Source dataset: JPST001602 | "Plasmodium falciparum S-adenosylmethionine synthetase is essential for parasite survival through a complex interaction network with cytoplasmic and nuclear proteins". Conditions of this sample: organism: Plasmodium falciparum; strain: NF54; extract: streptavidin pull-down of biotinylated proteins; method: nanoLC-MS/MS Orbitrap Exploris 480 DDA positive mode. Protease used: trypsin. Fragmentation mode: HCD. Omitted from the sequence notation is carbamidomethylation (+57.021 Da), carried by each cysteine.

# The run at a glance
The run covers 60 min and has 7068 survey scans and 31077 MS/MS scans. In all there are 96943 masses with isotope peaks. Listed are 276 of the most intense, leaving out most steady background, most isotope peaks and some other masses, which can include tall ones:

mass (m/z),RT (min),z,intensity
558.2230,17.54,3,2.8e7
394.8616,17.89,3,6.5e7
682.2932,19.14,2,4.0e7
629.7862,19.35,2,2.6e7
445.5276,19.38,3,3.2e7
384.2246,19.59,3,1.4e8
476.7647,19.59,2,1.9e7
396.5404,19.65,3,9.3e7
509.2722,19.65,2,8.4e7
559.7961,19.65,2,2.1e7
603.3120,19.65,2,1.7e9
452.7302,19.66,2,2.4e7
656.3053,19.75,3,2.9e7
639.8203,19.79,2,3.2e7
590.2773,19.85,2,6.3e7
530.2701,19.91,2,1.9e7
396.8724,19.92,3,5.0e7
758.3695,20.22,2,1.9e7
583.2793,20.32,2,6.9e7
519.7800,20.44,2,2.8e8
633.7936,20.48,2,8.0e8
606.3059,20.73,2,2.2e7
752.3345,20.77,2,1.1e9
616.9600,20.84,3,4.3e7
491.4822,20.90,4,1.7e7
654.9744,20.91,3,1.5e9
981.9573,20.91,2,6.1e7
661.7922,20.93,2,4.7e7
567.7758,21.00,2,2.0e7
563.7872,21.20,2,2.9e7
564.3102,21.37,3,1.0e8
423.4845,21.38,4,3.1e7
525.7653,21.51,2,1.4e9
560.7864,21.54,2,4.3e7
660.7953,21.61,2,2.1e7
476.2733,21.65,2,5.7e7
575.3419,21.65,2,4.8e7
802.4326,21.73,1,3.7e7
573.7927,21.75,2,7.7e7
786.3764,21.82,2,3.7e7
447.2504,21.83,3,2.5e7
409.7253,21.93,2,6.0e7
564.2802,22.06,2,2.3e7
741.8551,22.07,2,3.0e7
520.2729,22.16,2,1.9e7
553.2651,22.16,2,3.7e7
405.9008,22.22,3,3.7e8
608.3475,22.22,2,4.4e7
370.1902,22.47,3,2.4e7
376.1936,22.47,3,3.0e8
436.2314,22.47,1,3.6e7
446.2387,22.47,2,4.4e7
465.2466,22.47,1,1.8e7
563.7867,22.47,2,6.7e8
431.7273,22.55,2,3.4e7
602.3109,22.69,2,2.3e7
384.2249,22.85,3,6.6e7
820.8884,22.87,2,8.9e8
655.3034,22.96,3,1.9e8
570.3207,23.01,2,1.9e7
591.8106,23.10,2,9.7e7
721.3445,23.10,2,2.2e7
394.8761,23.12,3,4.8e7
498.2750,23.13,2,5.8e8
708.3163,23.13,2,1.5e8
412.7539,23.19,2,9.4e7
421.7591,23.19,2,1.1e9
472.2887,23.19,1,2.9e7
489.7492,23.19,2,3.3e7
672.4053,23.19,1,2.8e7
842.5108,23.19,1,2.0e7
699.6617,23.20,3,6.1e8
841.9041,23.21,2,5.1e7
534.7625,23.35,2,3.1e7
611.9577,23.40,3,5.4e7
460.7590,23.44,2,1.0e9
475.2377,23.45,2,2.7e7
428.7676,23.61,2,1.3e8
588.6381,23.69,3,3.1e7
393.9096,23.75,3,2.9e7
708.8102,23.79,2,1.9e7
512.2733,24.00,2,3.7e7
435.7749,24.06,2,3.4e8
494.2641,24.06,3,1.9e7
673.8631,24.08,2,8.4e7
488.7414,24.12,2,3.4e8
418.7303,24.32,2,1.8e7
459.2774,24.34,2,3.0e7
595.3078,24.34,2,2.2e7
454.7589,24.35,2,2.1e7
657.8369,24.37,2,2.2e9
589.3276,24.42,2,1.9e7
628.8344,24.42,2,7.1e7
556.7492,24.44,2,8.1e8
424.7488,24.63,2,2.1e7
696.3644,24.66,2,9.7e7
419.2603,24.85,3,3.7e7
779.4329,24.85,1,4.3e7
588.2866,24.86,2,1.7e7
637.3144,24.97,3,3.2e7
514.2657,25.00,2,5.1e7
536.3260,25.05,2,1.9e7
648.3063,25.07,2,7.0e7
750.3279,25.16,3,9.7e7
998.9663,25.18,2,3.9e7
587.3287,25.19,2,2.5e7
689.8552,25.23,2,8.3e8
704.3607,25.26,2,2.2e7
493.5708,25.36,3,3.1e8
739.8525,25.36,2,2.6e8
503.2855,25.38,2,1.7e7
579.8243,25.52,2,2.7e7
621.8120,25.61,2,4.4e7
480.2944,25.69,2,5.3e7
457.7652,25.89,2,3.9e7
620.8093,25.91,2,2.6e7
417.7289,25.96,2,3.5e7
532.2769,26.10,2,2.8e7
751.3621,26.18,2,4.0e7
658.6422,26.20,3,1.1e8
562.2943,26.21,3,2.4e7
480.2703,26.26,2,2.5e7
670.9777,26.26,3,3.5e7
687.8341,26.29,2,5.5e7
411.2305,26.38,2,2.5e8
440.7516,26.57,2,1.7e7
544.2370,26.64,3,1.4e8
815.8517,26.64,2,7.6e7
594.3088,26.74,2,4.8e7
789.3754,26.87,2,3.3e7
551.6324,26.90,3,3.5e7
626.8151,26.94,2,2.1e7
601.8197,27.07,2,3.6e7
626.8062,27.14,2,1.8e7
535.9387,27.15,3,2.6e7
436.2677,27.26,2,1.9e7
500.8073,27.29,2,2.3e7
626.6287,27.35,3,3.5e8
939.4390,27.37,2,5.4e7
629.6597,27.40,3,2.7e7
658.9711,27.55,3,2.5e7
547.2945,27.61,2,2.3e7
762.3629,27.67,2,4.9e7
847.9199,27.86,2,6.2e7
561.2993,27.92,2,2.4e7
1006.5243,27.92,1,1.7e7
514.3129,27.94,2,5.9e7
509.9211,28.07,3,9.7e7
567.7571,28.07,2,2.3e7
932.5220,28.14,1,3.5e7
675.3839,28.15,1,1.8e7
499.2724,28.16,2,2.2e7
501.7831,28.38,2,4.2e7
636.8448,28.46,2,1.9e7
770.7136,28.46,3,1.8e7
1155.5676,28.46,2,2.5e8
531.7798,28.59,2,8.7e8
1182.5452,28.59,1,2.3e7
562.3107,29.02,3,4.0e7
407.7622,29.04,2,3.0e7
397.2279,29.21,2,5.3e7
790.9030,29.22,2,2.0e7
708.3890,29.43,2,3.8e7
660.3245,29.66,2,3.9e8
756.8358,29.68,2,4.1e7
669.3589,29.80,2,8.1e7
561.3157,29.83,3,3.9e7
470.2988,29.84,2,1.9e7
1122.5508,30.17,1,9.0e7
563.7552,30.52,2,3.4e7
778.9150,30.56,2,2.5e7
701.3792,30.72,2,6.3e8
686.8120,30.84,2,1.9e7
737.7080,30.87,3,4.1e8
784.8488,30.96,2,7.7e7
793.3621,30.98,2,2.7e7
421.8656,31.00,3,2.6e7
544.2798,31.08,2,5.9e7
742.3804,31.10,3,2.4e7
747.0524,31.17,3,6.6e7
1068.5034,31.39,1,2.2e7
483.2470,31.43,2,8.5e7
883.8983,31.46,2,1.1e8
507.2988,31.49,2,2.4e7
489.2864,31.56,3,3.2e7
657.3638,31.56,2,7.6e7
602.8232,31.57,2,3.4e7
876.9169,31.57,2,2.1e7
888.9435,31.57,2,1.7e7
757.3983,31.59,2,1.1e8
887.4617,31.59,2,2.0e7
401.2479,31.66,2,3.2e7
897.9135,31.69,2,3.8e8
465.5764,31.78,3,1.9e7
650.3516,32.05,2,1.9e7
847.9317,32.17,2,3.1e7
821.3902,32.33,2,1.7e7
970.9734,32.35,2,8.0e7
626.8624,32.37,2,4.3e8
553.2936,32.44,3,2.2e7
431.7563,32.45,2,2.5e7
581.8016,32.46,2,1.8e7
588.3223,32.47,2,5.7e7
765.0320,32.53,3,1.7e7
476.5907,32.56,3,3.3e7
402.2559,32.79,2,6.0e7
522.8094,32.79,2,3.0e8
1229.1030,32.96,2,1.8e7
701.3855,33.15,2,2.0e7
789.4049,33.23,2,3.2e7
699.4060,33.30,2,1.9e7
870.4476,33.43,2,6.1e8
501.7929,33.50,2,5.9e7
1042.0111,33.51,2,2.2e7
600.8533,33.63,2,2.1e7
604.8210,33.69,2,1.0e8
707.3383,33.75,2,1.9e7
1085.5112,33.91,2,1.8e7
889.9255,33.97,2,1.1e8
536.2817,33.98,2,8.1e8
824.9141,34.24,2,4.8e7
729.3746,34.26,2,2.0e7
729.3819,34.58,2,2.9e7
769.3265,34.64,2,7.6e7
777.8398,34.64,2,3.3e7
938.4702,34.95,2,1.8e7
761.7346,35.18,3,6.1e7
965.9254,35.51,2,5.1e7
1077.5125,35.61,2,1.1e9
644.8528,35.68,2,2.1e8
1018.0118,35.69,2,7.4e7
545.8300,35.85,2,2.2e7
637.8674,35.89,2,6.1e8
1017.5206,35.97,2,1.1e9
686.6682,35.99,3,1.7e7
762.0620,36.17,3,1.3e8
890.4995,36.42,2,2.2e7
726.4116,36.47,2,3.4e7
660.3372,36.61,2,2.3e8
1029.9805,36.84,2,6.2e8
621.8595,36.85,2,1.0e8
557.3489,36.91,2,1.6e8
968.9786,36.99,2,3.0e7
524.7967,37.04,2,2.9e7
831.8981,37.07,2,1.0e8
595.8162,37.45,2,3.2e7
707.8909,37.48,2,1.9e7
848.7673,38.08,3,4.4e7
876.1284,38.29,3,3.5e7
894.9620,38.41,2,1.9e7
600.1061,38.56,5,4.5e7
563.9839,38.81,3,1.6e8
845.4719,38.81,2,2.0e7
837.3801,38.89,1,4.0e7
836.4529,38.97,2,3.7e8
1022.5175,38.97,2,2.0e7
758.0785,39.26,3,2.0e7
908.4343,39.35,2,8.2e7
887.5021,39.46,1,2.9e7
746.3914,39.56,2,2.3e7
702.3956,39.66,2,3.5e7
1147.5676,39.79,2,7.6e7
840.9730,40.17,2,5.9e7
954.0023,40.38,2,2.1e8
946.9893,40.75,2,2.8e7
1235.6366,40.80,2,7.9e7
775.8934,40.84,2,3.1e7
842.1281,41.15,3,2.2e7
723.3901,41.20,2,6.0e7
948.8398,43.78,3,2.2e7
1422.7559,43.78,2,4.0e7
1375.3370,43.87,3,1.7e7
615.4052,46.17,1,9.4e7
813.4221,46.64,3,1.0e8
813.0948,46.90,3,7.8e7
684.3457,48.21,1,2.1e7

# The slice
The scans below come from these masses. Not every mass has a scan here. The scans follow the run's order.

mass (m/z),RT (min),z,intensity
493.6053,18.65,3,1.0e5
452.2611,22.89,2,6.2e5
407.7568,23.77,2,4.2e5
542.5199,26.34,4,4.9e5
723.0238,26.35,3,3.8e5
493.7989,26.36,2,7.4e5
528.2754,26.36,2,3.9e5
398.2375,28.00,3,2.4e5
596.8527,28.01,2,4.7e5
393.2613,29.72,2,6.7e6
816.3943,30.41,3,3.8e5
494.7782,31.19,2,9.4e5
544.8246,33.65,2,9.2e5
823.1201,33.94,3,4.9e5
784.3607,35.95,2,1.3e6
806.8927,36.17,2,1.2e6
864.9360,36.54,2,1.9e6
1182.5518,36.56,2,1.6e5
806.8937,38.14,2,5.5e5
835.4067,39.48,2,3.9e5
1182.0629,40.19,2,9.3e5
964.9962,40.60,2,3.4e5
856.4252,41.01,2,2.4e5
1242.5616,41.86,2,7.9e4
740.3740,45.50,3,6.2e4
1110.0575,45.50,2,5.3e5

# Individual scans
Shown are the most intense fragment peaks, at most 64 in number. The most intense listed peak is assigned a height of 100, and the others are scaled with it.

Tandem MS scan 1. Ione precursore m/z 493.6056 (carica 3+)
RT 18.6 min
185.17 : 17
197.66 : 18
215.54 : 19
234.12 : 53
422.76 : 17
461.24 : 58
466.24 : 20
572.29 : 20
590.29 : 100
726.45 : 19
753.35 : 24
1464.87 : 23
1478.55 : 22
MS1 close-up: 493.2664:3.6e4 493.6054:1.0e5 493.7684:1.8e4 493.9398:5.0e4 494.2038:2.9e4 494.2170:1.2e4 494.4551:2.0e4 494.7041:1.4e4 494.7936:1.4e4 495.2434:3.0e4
Assignment: KAVIVNTYEGQTR, good, 90%
Assignments: 461.24 (y4); 590.29 (y5); 753.35 (y6); 726.45 (b7); 572.29 (y5-H2O)

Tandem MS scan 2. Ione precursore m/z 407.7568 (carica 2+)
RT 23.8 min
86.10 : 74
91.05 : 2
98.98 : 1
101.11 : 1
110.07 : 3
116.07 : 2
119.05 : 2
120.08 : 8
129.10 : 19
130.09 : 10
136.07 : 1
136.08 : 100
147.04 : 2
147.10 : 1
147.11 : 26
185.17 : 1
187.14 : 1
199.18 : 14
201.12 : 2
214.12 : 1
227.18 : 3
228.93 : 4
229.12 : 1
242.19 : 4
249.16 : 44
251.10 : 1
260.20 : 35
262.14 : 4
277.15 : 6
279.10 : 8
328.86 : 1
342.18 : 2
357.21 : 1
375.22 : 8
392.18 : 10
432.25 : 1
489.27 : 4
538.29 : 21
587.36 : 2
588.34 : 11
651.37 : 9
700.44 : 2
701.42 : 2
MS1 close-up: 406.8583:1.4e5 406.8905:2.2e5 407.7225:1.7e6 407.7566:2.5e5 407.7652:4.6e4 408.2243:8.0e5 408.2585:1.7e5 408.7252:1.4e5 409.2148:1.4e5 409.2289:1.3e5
Assignment: LIVGGIDK, firm, 99%
Assignments: 147.11 (y1); 262.14 (y2); 375.22 (y3); 432.25 (y4); 489.27 (y5); 588.34 (y6); 701.42 (y7); 227.18 (b2); 129.10 (y1-H2O); 130.09 (y1-NH3); 357.21 (y3-H2O); 199.18 (a2); 214.12 (int. VGG); 86.10 (Imm-L/I); 101.11 (Imm-K)

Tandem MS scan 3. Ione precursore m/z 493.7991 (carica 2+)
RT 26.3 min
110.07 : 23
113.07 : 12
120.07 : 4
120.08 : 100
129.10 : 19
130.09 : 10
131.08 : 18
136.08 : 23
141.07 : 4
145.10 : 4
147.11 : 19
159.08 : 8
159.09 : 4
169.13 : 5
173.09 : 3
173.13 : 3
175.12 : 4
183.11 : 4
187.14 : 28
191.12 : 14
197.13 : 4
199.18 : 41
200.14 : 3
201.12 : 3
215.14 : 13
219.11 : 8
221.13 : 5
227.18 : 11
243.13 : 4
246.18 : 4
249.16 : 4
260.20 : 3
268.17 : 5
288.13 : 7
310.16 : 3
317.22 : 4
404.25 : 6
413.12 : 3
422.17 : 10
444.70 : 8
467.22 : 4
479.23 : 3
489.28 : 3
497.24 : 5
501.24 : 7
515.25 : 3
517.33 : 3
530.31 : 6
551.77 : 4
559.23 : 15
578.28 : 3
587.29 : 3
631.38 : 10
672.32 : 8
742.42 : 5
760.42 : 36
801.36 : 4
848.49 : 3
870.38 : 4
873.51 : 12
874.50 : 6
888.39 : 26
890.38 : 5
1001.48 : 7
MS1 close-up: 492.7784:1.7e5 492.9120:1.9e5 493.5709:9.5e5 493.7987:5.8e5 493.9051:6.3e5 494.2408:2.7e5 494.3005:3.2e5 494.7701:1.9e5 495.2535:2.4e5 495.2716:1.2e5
Assignment: LLENLSAVK, firm, 99%
Assignments: 147.11 (y1); 246.18 (y2); 317.22 (y3); 404.25 (y4); 517.33 (y5); 631.38 (y6); 760.42 (y7); 873.51 (y8); 227.18 (b2); 129.10 (y1-H2O); 130.09 (y1-NH3); 742.42 (y7-H2O); 199.18 (a2)
Probable second peptide in the scan: GTFATLSELHCDK (3+), giving 159.08 (b2); 422.17 (y3); 559.23 (y4); 672.32 (y5); 801.36 (y6); 888.39 (y7); 1001.48 (y8)

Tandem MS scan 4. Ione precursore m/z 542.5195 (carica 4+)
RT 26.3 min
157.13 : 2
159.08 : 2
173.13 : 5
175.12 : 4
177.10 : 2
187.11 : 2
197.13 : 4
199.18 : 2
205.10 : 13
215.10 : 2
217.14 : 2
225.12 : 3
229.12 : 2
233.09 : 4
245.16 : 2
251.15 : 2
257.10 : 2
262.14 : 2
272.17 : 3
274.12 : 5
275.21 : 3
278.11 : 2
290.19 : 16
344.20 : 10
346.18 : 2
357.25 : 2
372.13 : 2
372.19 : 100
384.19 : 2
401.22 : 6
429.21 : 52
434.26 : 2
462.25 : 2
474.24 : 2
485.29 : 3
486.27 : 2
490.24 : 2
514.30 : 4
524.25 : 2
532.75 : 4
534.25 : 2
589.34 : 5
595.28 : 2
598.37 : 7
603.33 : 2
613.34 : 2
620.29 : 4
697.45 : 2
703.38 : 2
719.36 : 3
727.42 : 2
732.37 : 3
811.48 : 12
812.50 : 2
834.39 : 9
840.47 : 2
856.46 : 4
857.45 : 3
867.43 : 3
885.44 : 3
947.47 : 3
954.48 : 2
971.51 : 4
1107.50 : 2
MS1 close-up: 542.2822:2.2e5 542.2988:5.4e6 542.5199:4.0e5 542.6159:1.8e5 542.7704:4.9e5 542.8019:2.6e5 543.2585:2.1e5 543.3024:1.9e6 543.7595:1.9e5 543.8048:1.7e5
Assignment: EQIHLEEGGGGLIDVDDDKK, good, 90%
Assignments: 275.21 (y2); 620.29 (y5); 719.36 (y6); 834.39 (y7); 947.47 (y8); 474.24 (y8++); 1107.50 (b11); 187.11 (y3-NH3++); 490.24 (b4-H2O); 603.33 (b5-H2O); 732.37 (b6-H2O)

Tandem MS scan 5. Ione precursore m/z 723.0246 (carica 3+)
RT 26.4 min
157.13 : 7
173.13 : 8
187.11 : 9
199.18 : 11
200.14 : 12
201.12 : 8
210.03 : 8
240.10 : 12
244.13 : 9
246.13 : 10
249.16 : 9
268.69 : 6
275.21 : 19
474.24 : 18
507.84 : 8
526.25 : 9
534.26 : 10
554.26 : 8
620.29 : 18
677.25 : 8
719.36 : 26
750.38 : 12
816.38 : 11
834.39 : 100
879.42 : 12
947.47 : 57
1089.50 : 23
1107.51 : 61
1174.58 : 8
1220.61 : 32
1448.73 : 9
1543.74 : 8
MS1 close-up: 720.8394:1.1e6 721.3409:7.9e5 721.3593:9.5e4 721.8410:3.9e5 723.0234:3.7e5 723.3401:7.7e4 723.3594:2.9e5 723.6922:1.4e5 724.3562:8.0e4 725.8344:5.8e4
The same neutral mass as scan 4, at another charge and at about the same time. The peaks in common include scan 4's b11, y2, y5, y6, y7, y8 and y8++.
Assignment: EQIHLEEGGGGLIDVDDDKK, good, 90%
Assignments: 275.21 (y2); 620.29 (y5); 719.36 (y6); 834.39 (y7); 947.47 (y8); 474.24 (y8++); 1174.58 (y11); 750.38 (b6); 879.42 (b7); 1107.51 (b11); 554.26 (b11++); 1220.61 (b12); 1448.73 (b14); 187.11 (y3-NH3++); 244.13 (y4-H2O++); 816.38 (y7-H2O); 240.10 (b2-H2O); 1089.50 (b11-H2O)

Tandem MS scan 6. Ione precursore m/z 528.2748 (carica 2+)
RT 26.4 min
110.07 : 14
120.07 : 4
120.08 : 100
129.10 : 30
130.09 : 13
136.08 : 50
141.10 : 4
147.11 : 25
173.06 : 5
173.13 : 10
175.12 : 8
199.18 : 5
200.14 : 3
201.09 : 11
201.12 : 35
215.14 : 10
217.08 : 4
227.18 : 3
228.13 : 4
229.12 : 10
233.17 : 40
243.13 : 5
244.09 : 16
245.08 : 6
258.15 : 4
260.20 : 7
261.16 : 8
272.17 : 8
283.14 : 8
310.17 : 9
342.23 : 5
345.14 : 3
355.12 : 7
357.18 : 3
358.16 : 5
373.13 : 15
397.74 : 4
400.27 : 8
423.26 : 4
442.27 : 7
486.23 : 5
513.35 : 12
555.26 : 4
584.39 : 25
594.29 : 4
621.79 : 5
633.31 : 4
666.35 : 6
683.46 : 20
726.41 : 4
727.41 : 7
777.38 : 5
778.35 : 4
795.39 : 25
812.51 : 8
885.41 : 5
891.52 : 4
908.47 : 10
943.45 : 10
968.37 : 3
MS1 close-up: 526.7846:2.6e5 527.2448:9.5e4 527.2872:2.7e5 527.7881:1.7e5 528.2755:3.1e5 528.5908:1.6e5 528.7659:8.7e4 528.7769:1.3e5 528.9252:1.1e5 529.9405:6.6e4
Assignment: FLENELYK, firm, 99%
Assignments: 147.11 (y1); 310.17 (y2); 423.26 (y3); 666.35 (y5); 795.39 (y6); 908.47 (y7); 261.16 (b2); 129.10 (y1-H2O); 130.09 (y1-NH3); 777.38 (y6-H2O); 233.17 (a2); 215.14 (int. LE-CO); 243.13 (int. LE); 244.09 (int. EN); 357.18 (int. LEN); 120.08 (Imm-F); 136.08 (Imm-Y)

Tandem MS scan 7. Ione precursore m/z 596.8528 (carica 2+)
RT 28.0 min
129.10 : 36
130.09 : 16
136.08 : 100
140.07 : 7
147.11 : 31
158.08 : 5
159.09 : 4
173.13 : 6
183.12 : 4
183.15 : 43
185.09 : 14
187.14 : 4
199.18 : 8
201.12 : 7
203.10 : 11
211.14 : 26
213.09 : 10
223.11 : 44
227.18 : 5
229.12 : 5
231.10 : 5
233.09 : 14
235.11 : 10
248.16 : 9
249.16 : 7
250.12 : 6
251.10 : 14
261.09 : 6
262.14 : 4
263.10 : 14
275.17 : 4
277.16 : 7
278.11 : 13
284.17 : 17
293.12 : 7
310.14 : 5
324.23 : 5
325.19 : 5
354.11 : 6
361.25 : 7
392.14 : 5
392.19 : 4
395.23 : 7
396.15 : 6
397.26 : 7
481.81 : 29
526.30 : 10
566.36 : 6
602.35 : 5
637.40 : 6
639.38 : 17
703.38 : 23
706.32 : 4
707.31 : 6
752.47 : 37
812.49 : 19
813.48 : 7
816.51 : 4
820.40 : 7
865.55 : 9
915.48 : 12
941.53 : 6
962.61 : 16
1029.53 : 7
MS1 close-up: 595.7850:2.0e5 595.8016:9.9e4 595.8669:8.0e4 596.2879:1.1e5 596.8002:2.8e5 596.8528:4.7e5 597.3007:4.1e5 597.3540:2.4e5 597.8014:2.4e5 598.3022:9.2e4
Assignment: ETPIIIEIHK, firm, 99%
Assignments: 147.11 (y1); 284.17 (y2); 397.26 (y3); 526.30 (y4); 639.38 (y5); 752.47 (y6); 865.55 (y7); 962.61 (y8); 481.81 (y8++); 231.10 (b2); 129.10 (y1-H2O); 130.09 (y1-NH3); 213.09 (b2-H2O); 310.14 (b3-H2O); 203.10 (a2); 324.23 (int. PII); 566.36 (int. PIIIE)

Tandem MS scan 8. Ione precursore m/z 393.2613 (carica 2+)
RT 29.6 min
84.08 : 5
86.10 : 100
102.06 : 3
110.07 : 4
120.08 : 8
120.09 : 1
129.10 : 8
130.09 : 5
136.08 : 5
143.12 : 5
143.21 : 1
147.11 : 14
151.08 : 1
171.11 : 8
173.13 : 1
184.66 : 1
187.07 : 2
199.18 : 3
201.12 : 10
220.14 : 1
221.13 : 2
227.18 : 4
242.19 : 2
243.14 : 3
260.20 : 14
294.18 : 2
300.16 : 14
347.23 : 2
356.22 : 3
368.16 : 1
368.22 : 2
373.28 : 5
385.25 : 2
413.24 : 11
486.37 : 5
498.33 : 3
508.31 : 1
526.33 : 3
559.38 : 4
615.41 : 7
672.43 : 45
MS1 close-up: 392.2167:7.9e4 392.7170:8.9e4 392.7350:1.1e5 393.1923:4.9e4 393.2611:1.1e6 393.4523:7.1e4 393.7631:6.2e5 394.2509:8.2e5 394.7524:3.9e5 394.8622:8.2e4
Assignment: LGELLLK, good, 90% or IGELILK, speculative, 5%
The sequence fits with Ile and with Leu.
Assignments for the leading candidate: 147.11 (y1); 260.20 (y2); 373.28 (y3); 486.37 (y4); 615.41 (y5); 672.43 (y6); 171.11 (b2); 300.16 (b3); 413.24 (b4); 526.33 (b5); 129.10 (y1-H2O); 130.09 (y1-NH3); 242.19 (y2-H2O); 508.31 (b5-H2O); 143.12 (a2); 385.25 (a4); 498.33 (a5); 187.07 (int. GE); 199.18 (int. LL-CO); 227.18 (int. LL); 243.14 (int. EL); 356.22 (int. ELL); 84.08 (Imm-K-NH3); 86.10 (Imm-L/I); 102.06 (Imm-E)

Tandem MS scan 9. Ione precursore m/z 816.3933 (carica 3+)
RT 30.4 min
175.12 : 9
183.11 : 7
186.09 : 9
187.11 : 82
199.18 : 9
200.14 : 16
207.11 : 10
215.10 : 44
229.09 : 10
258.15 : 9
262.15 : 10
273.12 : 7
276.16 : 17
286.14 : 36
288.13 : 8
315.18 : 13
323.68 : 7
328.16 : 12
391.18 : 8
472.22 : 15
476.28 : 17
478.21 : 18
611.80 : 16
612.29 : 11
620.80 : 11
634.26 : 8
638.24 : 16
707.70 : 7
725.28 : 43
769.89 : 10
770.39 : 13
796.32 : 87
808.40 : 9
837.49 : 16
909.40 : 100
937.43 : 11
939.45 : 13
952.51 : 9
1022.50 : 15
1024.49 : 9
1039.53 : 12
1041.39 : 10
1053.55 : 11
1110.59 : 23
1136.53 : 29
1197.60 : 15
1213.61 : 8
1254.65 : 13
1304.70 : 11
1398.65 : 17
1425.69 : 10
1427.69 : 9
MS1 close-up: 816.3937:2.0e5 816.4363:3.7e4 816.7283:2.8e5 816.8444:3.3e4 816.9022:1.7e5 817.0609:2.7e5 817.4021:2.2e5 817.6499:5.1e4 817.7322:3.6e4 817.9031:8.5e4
Assignment: DVAWKPNLDNSANIIASCSDEK, firm, 99%
Assignments: 276.16 (y2); 391.18 (y3); 478.21 (y4); 638.24 (y5); 725.28 (y6); 796.32 (y7); 909.40 (y8); 1022.50 (y9); 1136.53 (y10); 215.10 (b2); 286.14 (b3); 472.22 (b4); 1039.53 (b9); 620.80 (b11++); 1425.69 (b13); 769.89 (b14++); 611.80 (b11-H2O++); 612.29 (b11-NH3++); 187.11 (a2); 258.15 (a3); 186.09 (int. AN); 315.18 (int. WK); 770.39 (b14++ M+1)

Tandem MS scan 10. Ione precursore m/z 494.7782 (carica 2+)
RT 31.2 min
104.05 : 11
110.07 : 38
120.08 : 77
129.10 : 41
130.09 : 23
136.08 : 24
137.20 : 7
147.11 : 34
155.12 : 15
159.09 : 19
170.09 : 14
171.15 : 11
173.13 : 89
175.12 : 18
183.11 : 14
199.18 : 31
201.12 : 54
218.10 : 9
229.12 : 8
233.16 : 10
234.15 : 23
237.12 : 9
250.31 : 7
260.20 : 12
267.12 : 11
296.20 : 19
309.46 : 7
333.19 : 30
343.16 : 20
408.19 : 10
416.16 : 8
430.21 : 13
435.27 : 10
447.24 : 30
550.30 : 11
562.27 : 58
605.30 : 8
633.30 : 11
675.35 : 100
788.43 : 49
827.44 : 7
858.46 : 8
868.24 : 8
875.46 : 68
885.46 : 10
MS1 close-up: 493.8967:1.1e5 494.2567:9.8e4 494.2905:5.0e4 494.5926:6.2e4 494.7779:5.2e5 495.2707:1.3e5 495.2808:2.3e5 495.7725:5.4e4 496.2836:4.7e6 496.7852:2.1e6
Assignment: LSIIDNWK, firm, 99%
Assignments: 147.11 (y1); 333.19 (y2); 447.24 (y3); 562.27 (y4); 675.35 (y5); 788.43 (y6); 875.46 (y7); 201.12 (b2); 129.10 (y1-H2O); 130.09 (y1-NH3); 430.21 (y3-NH3); 183.11 (b2-H2O); 296.20 (b3-H2O); 173.13 (a2); 229.12 (int. ID); 343.16 (int. IDN); 159.09 (Imm-W)

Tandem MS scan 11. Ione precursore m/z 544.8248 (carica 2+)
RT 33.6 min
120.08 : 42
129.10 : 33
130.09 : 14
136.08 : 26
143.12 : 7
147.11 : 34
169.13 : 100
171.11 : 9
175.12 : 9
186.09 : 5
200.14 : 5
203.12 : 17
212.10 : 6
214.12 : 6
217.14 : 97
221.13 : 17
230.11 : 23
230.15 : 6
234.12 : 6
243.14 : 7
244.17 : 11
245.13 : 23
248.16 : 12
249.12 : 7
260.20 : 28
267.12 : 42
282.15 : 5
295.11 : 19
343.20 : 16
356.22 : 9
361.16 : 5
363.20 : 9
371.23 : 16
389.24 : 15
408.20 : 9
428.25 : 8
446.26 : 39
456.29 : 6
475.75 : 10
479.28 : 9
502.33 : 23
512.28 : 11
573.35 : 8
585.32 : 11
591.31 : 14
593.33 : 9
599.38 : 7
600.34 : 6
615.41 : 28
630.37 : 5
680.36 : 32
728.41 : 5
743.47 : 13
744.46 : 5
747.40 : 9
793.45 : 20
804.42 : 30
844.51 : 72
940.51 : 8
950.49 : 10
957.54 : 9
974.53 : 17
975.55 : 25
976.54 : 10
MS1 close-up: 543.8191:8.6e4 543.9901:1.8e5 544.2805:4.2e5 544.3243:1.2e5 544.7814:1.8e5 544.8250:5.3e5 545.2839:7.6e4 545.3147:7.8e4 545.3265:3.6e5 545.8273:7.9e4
Assignment: LMTQLIELK, firm, 99%
Assignments: 147.11 (y1); 260.20 (y2); 389.24 (y3); 502.33 (y4); 615.41 (y5); 743.47 (y6); 844.51 (y7); 975.55 (y8); 245.13 (b2); 129.10 (y1-H2O); 130.09 (y1-NH3); 371.23 (y3-H2O); 957.54 (y8-H2O); 479.28 (y8-H2O++); 217.14 (a2); 343.20 (int. TQL)
Probable second peptide in the scan: M(+15.99)FLSFPTTK (2+), giving 248.16 (y2); 295.11 (b2); 408.20 (b3); 446.26 (y4); 593.33 (y5); 680.36 (y6); 793.45 (y7); 940.51 (y8)

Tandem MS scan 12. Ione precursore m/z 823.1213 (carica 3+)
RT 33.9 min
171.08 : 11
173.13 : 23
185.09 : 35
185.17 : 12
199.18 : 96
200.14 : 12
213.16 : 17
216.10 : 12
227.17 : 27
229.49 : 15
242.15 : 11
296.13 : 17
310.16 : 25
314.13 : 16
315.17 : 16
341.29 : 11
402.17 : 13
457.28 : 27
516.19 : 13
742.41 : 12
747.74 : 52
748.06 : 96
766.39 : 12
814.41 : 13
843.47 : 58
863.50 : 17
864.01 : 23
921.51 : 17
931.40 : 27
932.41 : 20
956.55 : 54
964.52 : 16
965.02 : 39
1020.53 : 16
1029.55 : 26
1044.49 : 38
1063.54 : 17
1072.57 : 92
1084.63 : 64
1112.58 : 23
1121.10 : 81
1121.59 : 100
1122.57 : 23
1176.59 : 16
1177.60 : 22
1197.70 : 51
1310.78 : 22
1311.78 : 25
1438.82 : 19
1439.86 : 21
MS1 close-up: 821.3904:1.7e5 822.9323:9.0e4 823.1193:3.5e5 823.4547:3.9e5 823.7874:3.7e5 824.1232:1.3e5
Assignment: ILPSESDSSIQLLQITERPNVK, firm, 99%
Assignments: 457.28 (y4); 742.41 (y6); 843.47 (y7); 956.55 (y8); 1084.63 (y9); 1197.70 (y10); 1310.78 (y11); 1438.82 (y12); 863.50 (y15++); 964.52 (y17++); 1072.57 (y19++); 1121.10 (y20++); 747.74 (y20+++); 227.17 (b2); 1020.53 (y18-NH3++); 1063.54 (y19-H2O++); 1112.58 (y20-NH3++); 199.18 (a2); 185.09 (int. PS); 242.15 (int. IQ); 296.13 (int. PSE-H2O); 314.13 (int. PSE); 516.19 (int. PSESD); 748.06 (y20+++ M+1); 864.01 (y15++ M+1); 1311.78 (y11 M+1)

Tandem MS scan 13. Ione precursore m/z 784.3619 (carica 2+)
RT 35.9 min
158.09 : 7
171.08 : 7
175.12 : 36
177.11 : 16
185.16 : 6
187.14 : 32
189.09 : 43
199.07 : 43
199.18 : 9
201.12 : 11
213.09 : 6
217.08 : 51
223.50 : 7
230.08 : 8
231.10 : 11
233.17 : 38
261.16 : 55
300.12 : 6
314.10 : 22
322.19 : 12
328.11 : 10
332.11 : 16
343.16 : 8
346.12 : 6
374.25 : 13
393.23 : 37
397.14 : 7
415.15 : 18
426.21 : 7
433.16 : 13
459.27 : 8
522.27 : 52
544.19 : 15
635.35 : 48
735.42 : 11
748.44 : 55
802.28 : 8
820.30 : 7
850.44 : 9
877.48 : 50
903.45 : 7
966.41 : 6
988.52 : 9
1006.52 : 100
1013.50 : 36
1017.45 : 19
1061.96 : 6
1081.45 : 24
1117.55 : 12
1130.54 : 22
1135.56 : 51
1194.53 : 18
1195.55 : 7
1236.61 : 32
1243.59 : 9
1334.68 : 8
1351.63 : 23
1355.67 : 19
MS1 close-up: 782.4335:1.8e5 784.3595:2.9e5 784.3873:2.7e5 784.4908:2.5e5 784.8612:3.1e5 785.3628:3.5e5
Assignment: DTDTEEELIEAFR, firm, 99%
Assignments: 175.12 (y1); 322.19 (y2); 393.23 (y3); 522.27 (y4); 635.35 (y5); 748.44 (y6); 877.48 (y7); 1006.52 (y8); 1135.56 (y9); 1236.61 (y10); 1351.63 (y11); 217.08 (b2); 332.11 (b3); 433.16 (b4); 158.09 (y1-NH3); 988.52 (y8-H2O); 1117.55 (y9-H2O); 199.07 (b2-H2O); 314.10 (b3-H2O); 415.15 (b4-H2O); 544.19 (b5-H2O); 802.28 (b7-H2O); 189.09 (a2); 213.09 (int. TE-H2O); 231.10 (int. TE)

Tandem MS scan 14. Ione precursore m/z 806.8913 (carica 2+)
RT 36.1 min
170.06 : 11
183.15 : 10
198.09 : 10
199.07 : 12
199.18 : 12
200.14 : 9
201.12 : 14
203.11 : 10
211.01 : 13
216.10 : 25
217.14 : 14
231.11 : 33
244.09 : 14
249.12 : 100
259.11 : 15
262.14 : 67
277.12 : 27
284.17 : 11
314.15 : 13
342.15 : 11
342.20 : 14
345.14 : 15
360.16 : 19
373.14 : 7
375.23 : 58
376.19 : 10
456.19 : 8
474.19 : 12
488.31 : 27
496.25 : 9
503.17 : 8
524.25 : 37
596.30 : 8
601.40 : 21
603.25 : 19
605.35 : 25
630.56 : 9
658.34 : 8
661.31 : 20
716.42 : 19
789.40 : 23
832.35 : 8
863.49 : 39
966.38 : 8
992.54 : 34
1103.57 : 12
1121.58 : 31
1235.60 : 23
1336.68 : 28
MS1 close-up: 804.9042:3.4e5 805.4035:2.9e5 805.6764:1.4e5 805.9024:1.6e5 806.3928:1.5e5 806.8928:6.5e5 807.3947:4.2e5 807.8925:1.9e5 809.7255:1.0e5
Assignment: EFTNEEFDLIIDK, firm, 99%
Assignments: 262.14 (y2); 375.23 (y3); 488.31 (y4); 601.40 (y5); 716.42 (y6); 863.49 (y7); 992.54 (y8); 1121.58 (y9); 1336.68 (y11); 277.12 (b2); 1103.57 (y9-H2O); 259.11 (b2-H2O); 360.16 (b3-H2O); 603.25 (b5-H2O); 249.12 (a2); 198.09 (int. TN-H2O); 216.10 (int. TN); 244.09 (int. NE); 345.14 (int. TNE); 373.14 (int. NEE); 376.19 (int. FDL)

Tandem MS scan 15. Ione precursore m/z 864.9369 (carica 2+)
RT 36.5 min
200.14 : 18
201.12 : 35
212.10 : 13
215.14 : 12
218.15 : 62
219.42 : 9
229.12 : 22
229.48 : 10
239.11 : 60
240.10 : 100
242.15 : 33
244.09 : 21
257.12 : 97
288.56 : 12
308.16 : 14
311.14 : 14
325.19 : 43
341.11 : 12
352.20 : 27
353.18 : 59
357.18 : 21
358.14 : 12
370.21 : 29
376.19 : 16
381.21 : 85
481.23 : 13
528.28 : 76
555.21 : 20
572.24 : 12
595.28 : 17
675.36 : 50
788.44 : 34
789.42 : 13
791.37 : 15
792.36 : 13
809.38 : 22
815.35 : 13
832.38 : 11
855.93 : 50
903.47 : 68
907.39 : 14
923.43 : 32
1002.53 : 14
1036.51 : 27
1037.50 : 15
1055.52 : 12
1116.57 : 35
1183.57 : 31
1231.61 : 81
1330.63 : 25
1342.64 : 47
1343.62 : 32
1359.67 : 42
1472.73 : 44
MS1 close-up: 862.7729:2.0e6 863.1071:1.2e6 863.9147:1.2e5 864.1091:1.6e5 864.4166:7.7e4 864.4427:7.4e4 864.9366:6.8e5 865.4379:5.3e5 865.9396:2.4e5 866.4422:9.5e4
Assignment: QQIQDNVDLFFYAK, firm, 99%
Assignments: 218.15 (y2); 381.21 (y3); 528.28 (y4); 675.36 (y5); 788.44 (y6); 903.47 (y7); 1002.53 (y8); 1116.57 (y9); 1231.61 (y10); 1359.67 (y11); 1472.73 (y12); 257.12 (b2); 370.21 (b3); 200.14 (y2-H2O); 201.12 (y2-NH3); 1342.64 (y11-NH3); 239.11 (b2-H2O); 240.10 (b2-NH3); 352.20 (b3-H2O); 353.18 (b3-NH3); 481.23 (b4-NH3); 595.28 (b5-H2O); 809.38 (b7-NH3); 923.43 (b8-H2O); 1036.51 (b9-H2O); 1037.50 (b9-NH3); 1183.57 (b10-H2O); 1330.63 (b11-H2O); 855.93 (prec-H2O++); 229.12 (int. DL); 242.15 (int. QI); 244.09 (int. QD); 311.14 (int. FY); 357.18 (int. IQD); 358.14 (int. QDN); 376.19 (int. DLF)

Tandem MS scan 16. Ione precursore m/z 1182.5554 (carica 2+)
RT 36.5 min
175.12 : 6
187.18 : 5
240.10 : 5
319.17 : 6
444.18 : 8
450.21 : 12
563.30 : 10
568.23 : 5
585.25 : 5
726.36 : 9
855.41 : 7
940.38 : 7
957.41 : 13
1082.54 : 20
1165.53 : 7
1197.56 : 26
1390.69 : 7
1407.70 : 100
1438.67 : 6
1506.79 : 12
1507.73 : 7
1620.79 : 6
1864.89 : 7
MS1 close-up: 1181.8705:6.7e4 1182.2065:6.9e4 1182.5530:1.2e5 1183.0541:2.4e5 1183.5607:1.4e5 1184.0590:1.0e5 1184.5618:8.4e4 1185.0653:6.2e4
Assignment: GWEQNENVPLN(+0.98)NIEYIMSGR, firm, 98%
Assignments: 175.12 (y1); 319.17 (y3); 450.21 (y4); 563.30 (y5); 726.36 (y6); 855.41 (y7); 1082.54 (y9); 1197.56 (y10); 1407.70 (y12); 1506.79 (y13); 1620.79 (y14); 957.41 (b8); 1390.69 (y12-NH3); 940.38 (b8-NH3)

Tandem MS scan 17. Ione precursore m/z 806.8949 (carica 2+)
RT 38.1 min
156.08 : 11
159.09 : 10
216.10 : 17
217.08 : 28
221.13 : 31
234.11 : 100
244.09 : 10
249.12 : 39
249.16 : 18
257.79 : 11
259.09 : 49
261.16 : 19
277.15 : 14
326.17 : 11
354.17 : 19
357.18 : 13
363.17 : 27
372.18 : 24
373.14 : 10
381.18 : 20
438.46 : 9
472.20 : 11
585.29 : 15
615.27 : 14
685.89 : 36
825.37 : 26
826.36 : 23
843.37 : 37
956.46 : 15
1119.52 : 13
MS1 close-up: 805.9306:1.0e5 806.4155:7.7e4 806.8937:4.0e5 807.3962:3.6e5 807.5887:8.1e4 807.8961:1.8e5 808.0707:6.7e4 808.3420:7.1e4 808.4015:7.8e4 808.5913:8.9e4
Assignment: EEIVENEIYIFTN, firm, 99%
Assignments: 234.11 (y2); 381.18 (y3); 259.09 (b2); 372.18 (b3); 843.37 (b7); 956.46 (b8); 1119.52 (b9); 216.10 (y2-H2O); 217.08 (y2-NH3); 363.17 (y3-H2O); 354.17 (b3-H2O); 825.37 (b7-H2O); 826.36 (b7-NH3); 221.13 (int. FT-CO); 244.09 (int. EN); 249.12 (int. FT); 249.16 (int. IY-CO); 261.16 (int. IF); 277.15 (int. IY); 357.18 (int. NEI); 373.14 (int. ENE); 472.20 (int. VENE)

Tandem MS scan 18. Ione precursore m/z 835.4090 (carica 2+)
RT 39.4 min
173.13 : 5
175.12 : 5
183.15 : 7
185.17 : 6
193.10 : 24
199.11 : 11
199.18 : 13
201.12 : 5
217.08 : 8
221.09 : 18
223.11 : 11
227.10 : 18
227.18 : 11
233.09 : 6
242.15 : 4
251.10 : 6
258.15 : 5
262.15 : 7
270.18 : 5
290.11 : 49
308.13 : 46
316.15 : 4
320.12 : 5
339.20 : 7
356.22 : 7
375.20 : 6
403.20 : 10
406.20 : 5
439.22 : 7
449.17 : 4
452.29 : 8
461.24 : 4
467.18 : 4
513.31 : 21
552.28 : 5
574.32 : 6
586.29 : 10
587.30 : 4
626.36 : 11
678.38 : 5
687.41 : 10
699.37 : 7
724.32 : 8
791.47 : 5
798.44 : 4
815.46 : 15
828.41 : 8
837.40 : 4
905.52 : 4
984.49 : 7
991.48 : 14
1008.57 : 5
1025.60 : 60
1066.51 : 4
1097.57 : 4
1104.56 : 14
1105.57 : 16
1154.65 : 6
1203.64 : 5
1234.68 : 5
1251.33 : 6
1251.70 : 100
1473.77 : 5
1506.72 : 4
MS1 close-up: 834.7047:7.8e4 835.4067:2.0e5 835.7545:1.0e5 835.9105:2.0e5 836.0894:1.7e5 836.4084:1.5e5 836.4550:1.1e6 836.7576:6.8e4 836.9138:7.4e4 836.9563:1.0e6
Assignment: YSSEVLYELFYEK, firm, 99%
Assignments: 439.22 (y3); 586.29 (y4); 699.37 (y5); 828.41 (y6); 991.48 (y7); 1104.56 (y8); 1203.64 (y9); 1506.72 (y12); 251.10 (b2); 467.18 (b4); 258.15 (y2-H2O); 406.20 (y6-NH3++); 233.09 (b2-H2O); 320.12 (b3-H2O); 449.17 (b4-H2O); 1066.51 (b9-H2O); 223.11 (a2); 1105.57 (y8 M+1)

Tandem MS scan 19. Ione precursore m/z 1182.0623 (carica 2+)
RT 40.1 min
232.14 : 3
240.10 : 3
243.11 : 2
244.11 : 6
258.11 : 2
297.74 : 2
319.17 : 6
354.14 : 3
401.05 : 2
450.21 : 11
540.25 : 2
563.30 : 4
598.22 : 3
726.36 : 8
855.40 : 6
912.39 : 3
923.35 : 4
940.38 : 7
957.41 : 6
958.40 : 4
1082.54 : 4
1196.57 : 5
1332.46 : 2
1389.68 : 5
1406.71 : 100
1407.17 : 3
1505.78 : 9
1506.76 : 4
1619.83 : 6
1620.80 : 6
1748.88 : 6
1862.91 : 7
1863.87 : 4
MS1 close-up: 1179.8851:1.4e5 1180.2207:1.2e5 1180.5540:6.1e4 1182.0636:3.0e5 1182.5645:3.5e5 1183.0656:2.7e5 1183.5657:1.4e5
Relative to scan 16, this peptide measures about 0.99 Da lighter. The peaks in common include that scan's b8, y3, y4, y5, y6, y7 and y9. Shifted by that mass: scan 16's y10 to 1196.57, y12 to 1406.71, y13 to 1505.78, y14 to 1619.83.
Assignment: GWEQNENVPLNNIEYIMSGR, firm, 99%
Assignments: 232.14 (y2); 319.17 (y3); 450.21 (y4); 563.30 (y5); 726.36 (y6); 855.40 (y7); 1082.54 (y9); 1196.57 (y10); 1406.71 (y12); 1505.78 (y13); 1619.83 (y14); 1748.88 (y15); 1862.91 (y16); 244.11 (b2); 957.41 (b8); 1389.68 (y12-NH3); 940.38 (b8-NH3); 240.10 (int. EQ-H2O); 243.11 (int. QN); 258.11 (int. EQ)

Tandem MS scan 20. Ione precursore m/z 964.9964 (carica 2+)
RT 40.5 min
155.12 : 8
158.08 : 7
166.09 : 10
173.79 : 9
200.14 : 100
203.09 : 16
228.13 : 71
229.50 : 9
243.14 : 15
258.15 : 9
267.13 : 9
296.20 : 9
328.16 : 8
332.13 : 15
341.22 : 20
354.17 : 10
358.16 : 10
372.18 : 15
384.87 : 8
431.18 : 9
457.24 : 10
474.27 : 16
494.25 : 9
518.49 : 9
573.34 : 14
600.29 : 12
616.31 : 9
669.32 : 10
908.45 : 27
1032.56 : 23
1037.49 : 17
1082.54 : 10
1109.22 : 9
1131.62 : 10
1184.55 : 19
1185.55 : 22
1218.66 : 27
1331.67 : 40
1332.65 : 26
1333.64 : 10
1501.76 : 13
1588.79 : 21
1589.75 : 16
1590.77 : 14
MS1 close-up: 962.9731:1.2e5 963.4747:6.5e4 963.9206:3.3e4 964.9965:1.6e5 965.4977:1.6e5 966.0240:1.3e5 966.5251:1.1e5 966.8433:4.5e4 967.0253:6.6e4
Assignment: NIISGIFFEGYDVNNVK, firm, 99%
Assignments: 474.27 (y4); 573.34 (y5); 908.45 (y8); 1037.49 (y9); 1184.55 (y10); 1501.76 (y13); 1588.79 (y14); 228.13 (b2); 341.22 (b3); 200.14 (a2); 258.15 (int. ISG); 328.16 (int. VNN); 1185.55 (y10 M+1)

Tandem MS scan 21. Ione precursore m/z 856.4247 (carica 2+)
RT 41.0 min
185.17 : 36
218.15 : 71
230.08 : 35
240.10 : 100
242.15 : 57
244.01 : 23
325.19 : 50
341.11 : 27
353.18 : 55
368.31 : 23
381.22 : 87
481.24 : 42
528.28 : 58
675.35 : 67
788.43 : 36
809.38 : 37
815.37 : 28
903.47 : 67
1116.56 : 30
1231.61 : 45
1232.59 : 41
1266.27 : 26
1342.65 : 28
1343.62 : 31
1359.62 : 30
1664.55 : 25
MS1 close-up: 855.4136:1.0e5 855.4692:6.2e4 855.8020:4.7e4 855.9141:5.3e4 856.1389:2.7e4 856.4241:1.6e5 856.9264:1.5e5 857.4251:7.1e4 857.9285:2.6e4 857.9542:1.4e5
Compared with scan 15, the neutral mass is about 17.02 Da lighter. Shared peaks include that scan's y2, y3, y4, y5, y6, y7, y9 and y10. Shifted by that mass: scan 15's b2 to 240.10, b3 to 353.18.
Assignment: (-17.03)-QQIQDNVDLFFYAK, firm, 99%
Assignments: 218.15 (y2); 381.22 (y3); 528.28 (y4); 675.35 (y5); 788.43 (y6); 903.47 (y7); 1116.56 (y9); 1231.61 (y10); 240.10 (b2); 353.18 (b3); 481.24 (b4); 809.38 (b7); 1342.65 (y11-NH3); 325.19 (a3); 230.08 (int. DN); 242.15 (int. QI)

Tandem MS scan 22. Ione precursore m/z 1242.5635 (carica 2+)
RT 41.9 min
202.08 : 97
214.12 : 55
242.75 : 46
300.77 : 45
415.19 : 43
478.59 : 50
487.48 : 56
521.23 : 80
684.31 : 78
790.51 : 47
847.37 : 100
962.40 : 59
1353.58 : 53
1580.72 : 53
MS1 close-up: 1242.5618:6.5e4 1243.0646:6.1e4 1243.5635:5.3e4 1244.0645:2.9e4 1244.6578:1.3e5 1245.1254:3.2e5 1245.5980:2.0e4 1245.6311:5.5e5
Assignment: SNVNLDNFLNYDIDYYMNEK, good, 90%
Assignments: 521.23 (y4); 684.31 (y5); 847.37 (y6); 962.40 (y7); 1353.58 (y10); 1580.72 (y12); 202.08 (b2); 415.19 (b4); 214.12 (int. NV)

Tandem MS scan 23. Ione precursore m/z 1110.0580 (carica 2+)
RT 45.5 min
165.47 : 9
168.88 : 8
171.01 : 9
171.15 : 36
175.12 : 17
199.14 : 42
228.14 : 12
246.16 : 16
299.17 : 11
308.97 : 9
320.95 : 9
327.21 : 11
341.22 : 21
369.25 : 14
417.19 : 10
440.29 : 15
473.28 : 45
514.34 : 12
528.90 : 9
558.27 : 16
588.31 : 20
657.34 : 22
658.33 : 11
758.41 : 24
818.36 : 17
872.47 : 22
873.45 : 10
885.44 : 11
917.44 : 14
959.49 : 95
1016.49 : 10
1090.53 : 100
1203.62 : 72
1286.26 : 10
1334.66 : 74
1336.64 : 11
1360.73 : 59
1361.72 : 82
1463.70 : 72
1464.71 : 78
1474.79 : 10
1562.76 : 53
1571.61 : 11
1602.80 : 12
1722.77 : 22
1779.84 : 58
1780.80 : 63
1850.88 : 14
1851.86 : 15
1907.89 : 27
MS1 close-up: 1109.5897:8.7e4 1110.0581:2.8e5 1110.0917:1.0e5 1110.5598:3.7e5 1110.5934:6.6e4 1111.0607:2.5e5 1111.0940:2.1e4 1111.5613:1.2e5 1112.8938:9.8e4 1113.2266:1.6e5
Assignment: VVLGAGCVEMLMSNAVDNLAR, firm, 99%
Assignments: 175.12 (y1); 246.16 (y2); 473.28 (y4); 588.31 (y5); 758.41 (y7); 872.47 (y8); 959.49 (y9); 1090.53 (y10); 1203.62 (y11); 1334.66 (y12); 1463.70 (y13); 1562.76 (y14); 1722.77 (y15); 1779.84 (y16); 1850.88 (y17); 1907.89 (y18); 199.14 (b2); 369.25 (b4); 440.29 (b5); 657.34 (b7); 885.44 (b9); 1016.49 (b10); 171.15 (a2); 228.14 (int. NL); 299.17 (int. NLA); 341.22 (int. VLGA); 1464.71 (y13 M+1)

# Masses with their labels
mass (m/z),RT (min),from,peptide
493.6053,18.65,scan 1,KAVIVNTYEGQTR
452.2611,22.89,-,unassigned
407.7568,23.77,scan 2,LIVGGIDK
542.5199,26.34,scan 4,EQIHLEEGGGGLIDVDDDKK
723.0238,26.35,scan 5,EQIHLEEGGGGLIDVDDDKK
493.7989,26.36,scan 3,LLENLSAVK
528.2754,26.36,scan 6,FLENELYK
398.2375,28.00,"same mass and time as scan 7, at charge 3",ETPIIIEIHK
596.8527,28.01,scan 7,ETPIIIEIHK
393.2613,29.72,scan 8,LGELLLK
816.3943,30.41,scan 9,DVAWKPNLDNSANIIASCSDEK
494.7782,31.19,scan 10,LSIIDNWK
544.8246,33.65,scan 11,LMTQLIELK
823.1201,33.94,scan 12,ILPSESDSSIQLLQITERPNVK
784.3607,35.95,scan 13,DTDTEEELIEAFR
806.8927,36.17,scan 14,EFTNEEFDLIIDK
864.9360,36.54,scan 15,QQIQDNVDLFFYAK
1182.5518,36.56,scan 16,GWEQNENVPLN(+0.98)NIEYIMSGR
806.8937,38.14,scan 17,EEIVENEIYIFTN
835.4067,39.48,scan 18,YSSEVLYELFYEK
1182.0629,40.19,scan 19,GWEQNENVPLNNIEYIMSGR
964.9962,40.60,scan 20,NIISGIFFEGYDVNNVK
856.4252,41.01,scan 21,(-17.03)-QQIQDNVDLFFYAK
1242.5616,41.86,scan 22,SNVNLDNFLNYDIDYYMNEK
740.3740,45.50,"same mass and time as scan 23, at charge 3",VVLGAGCVEMLMSNAVDNLAR
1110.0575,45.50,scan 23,VVLGAGCVEMLMSNAVDNLAR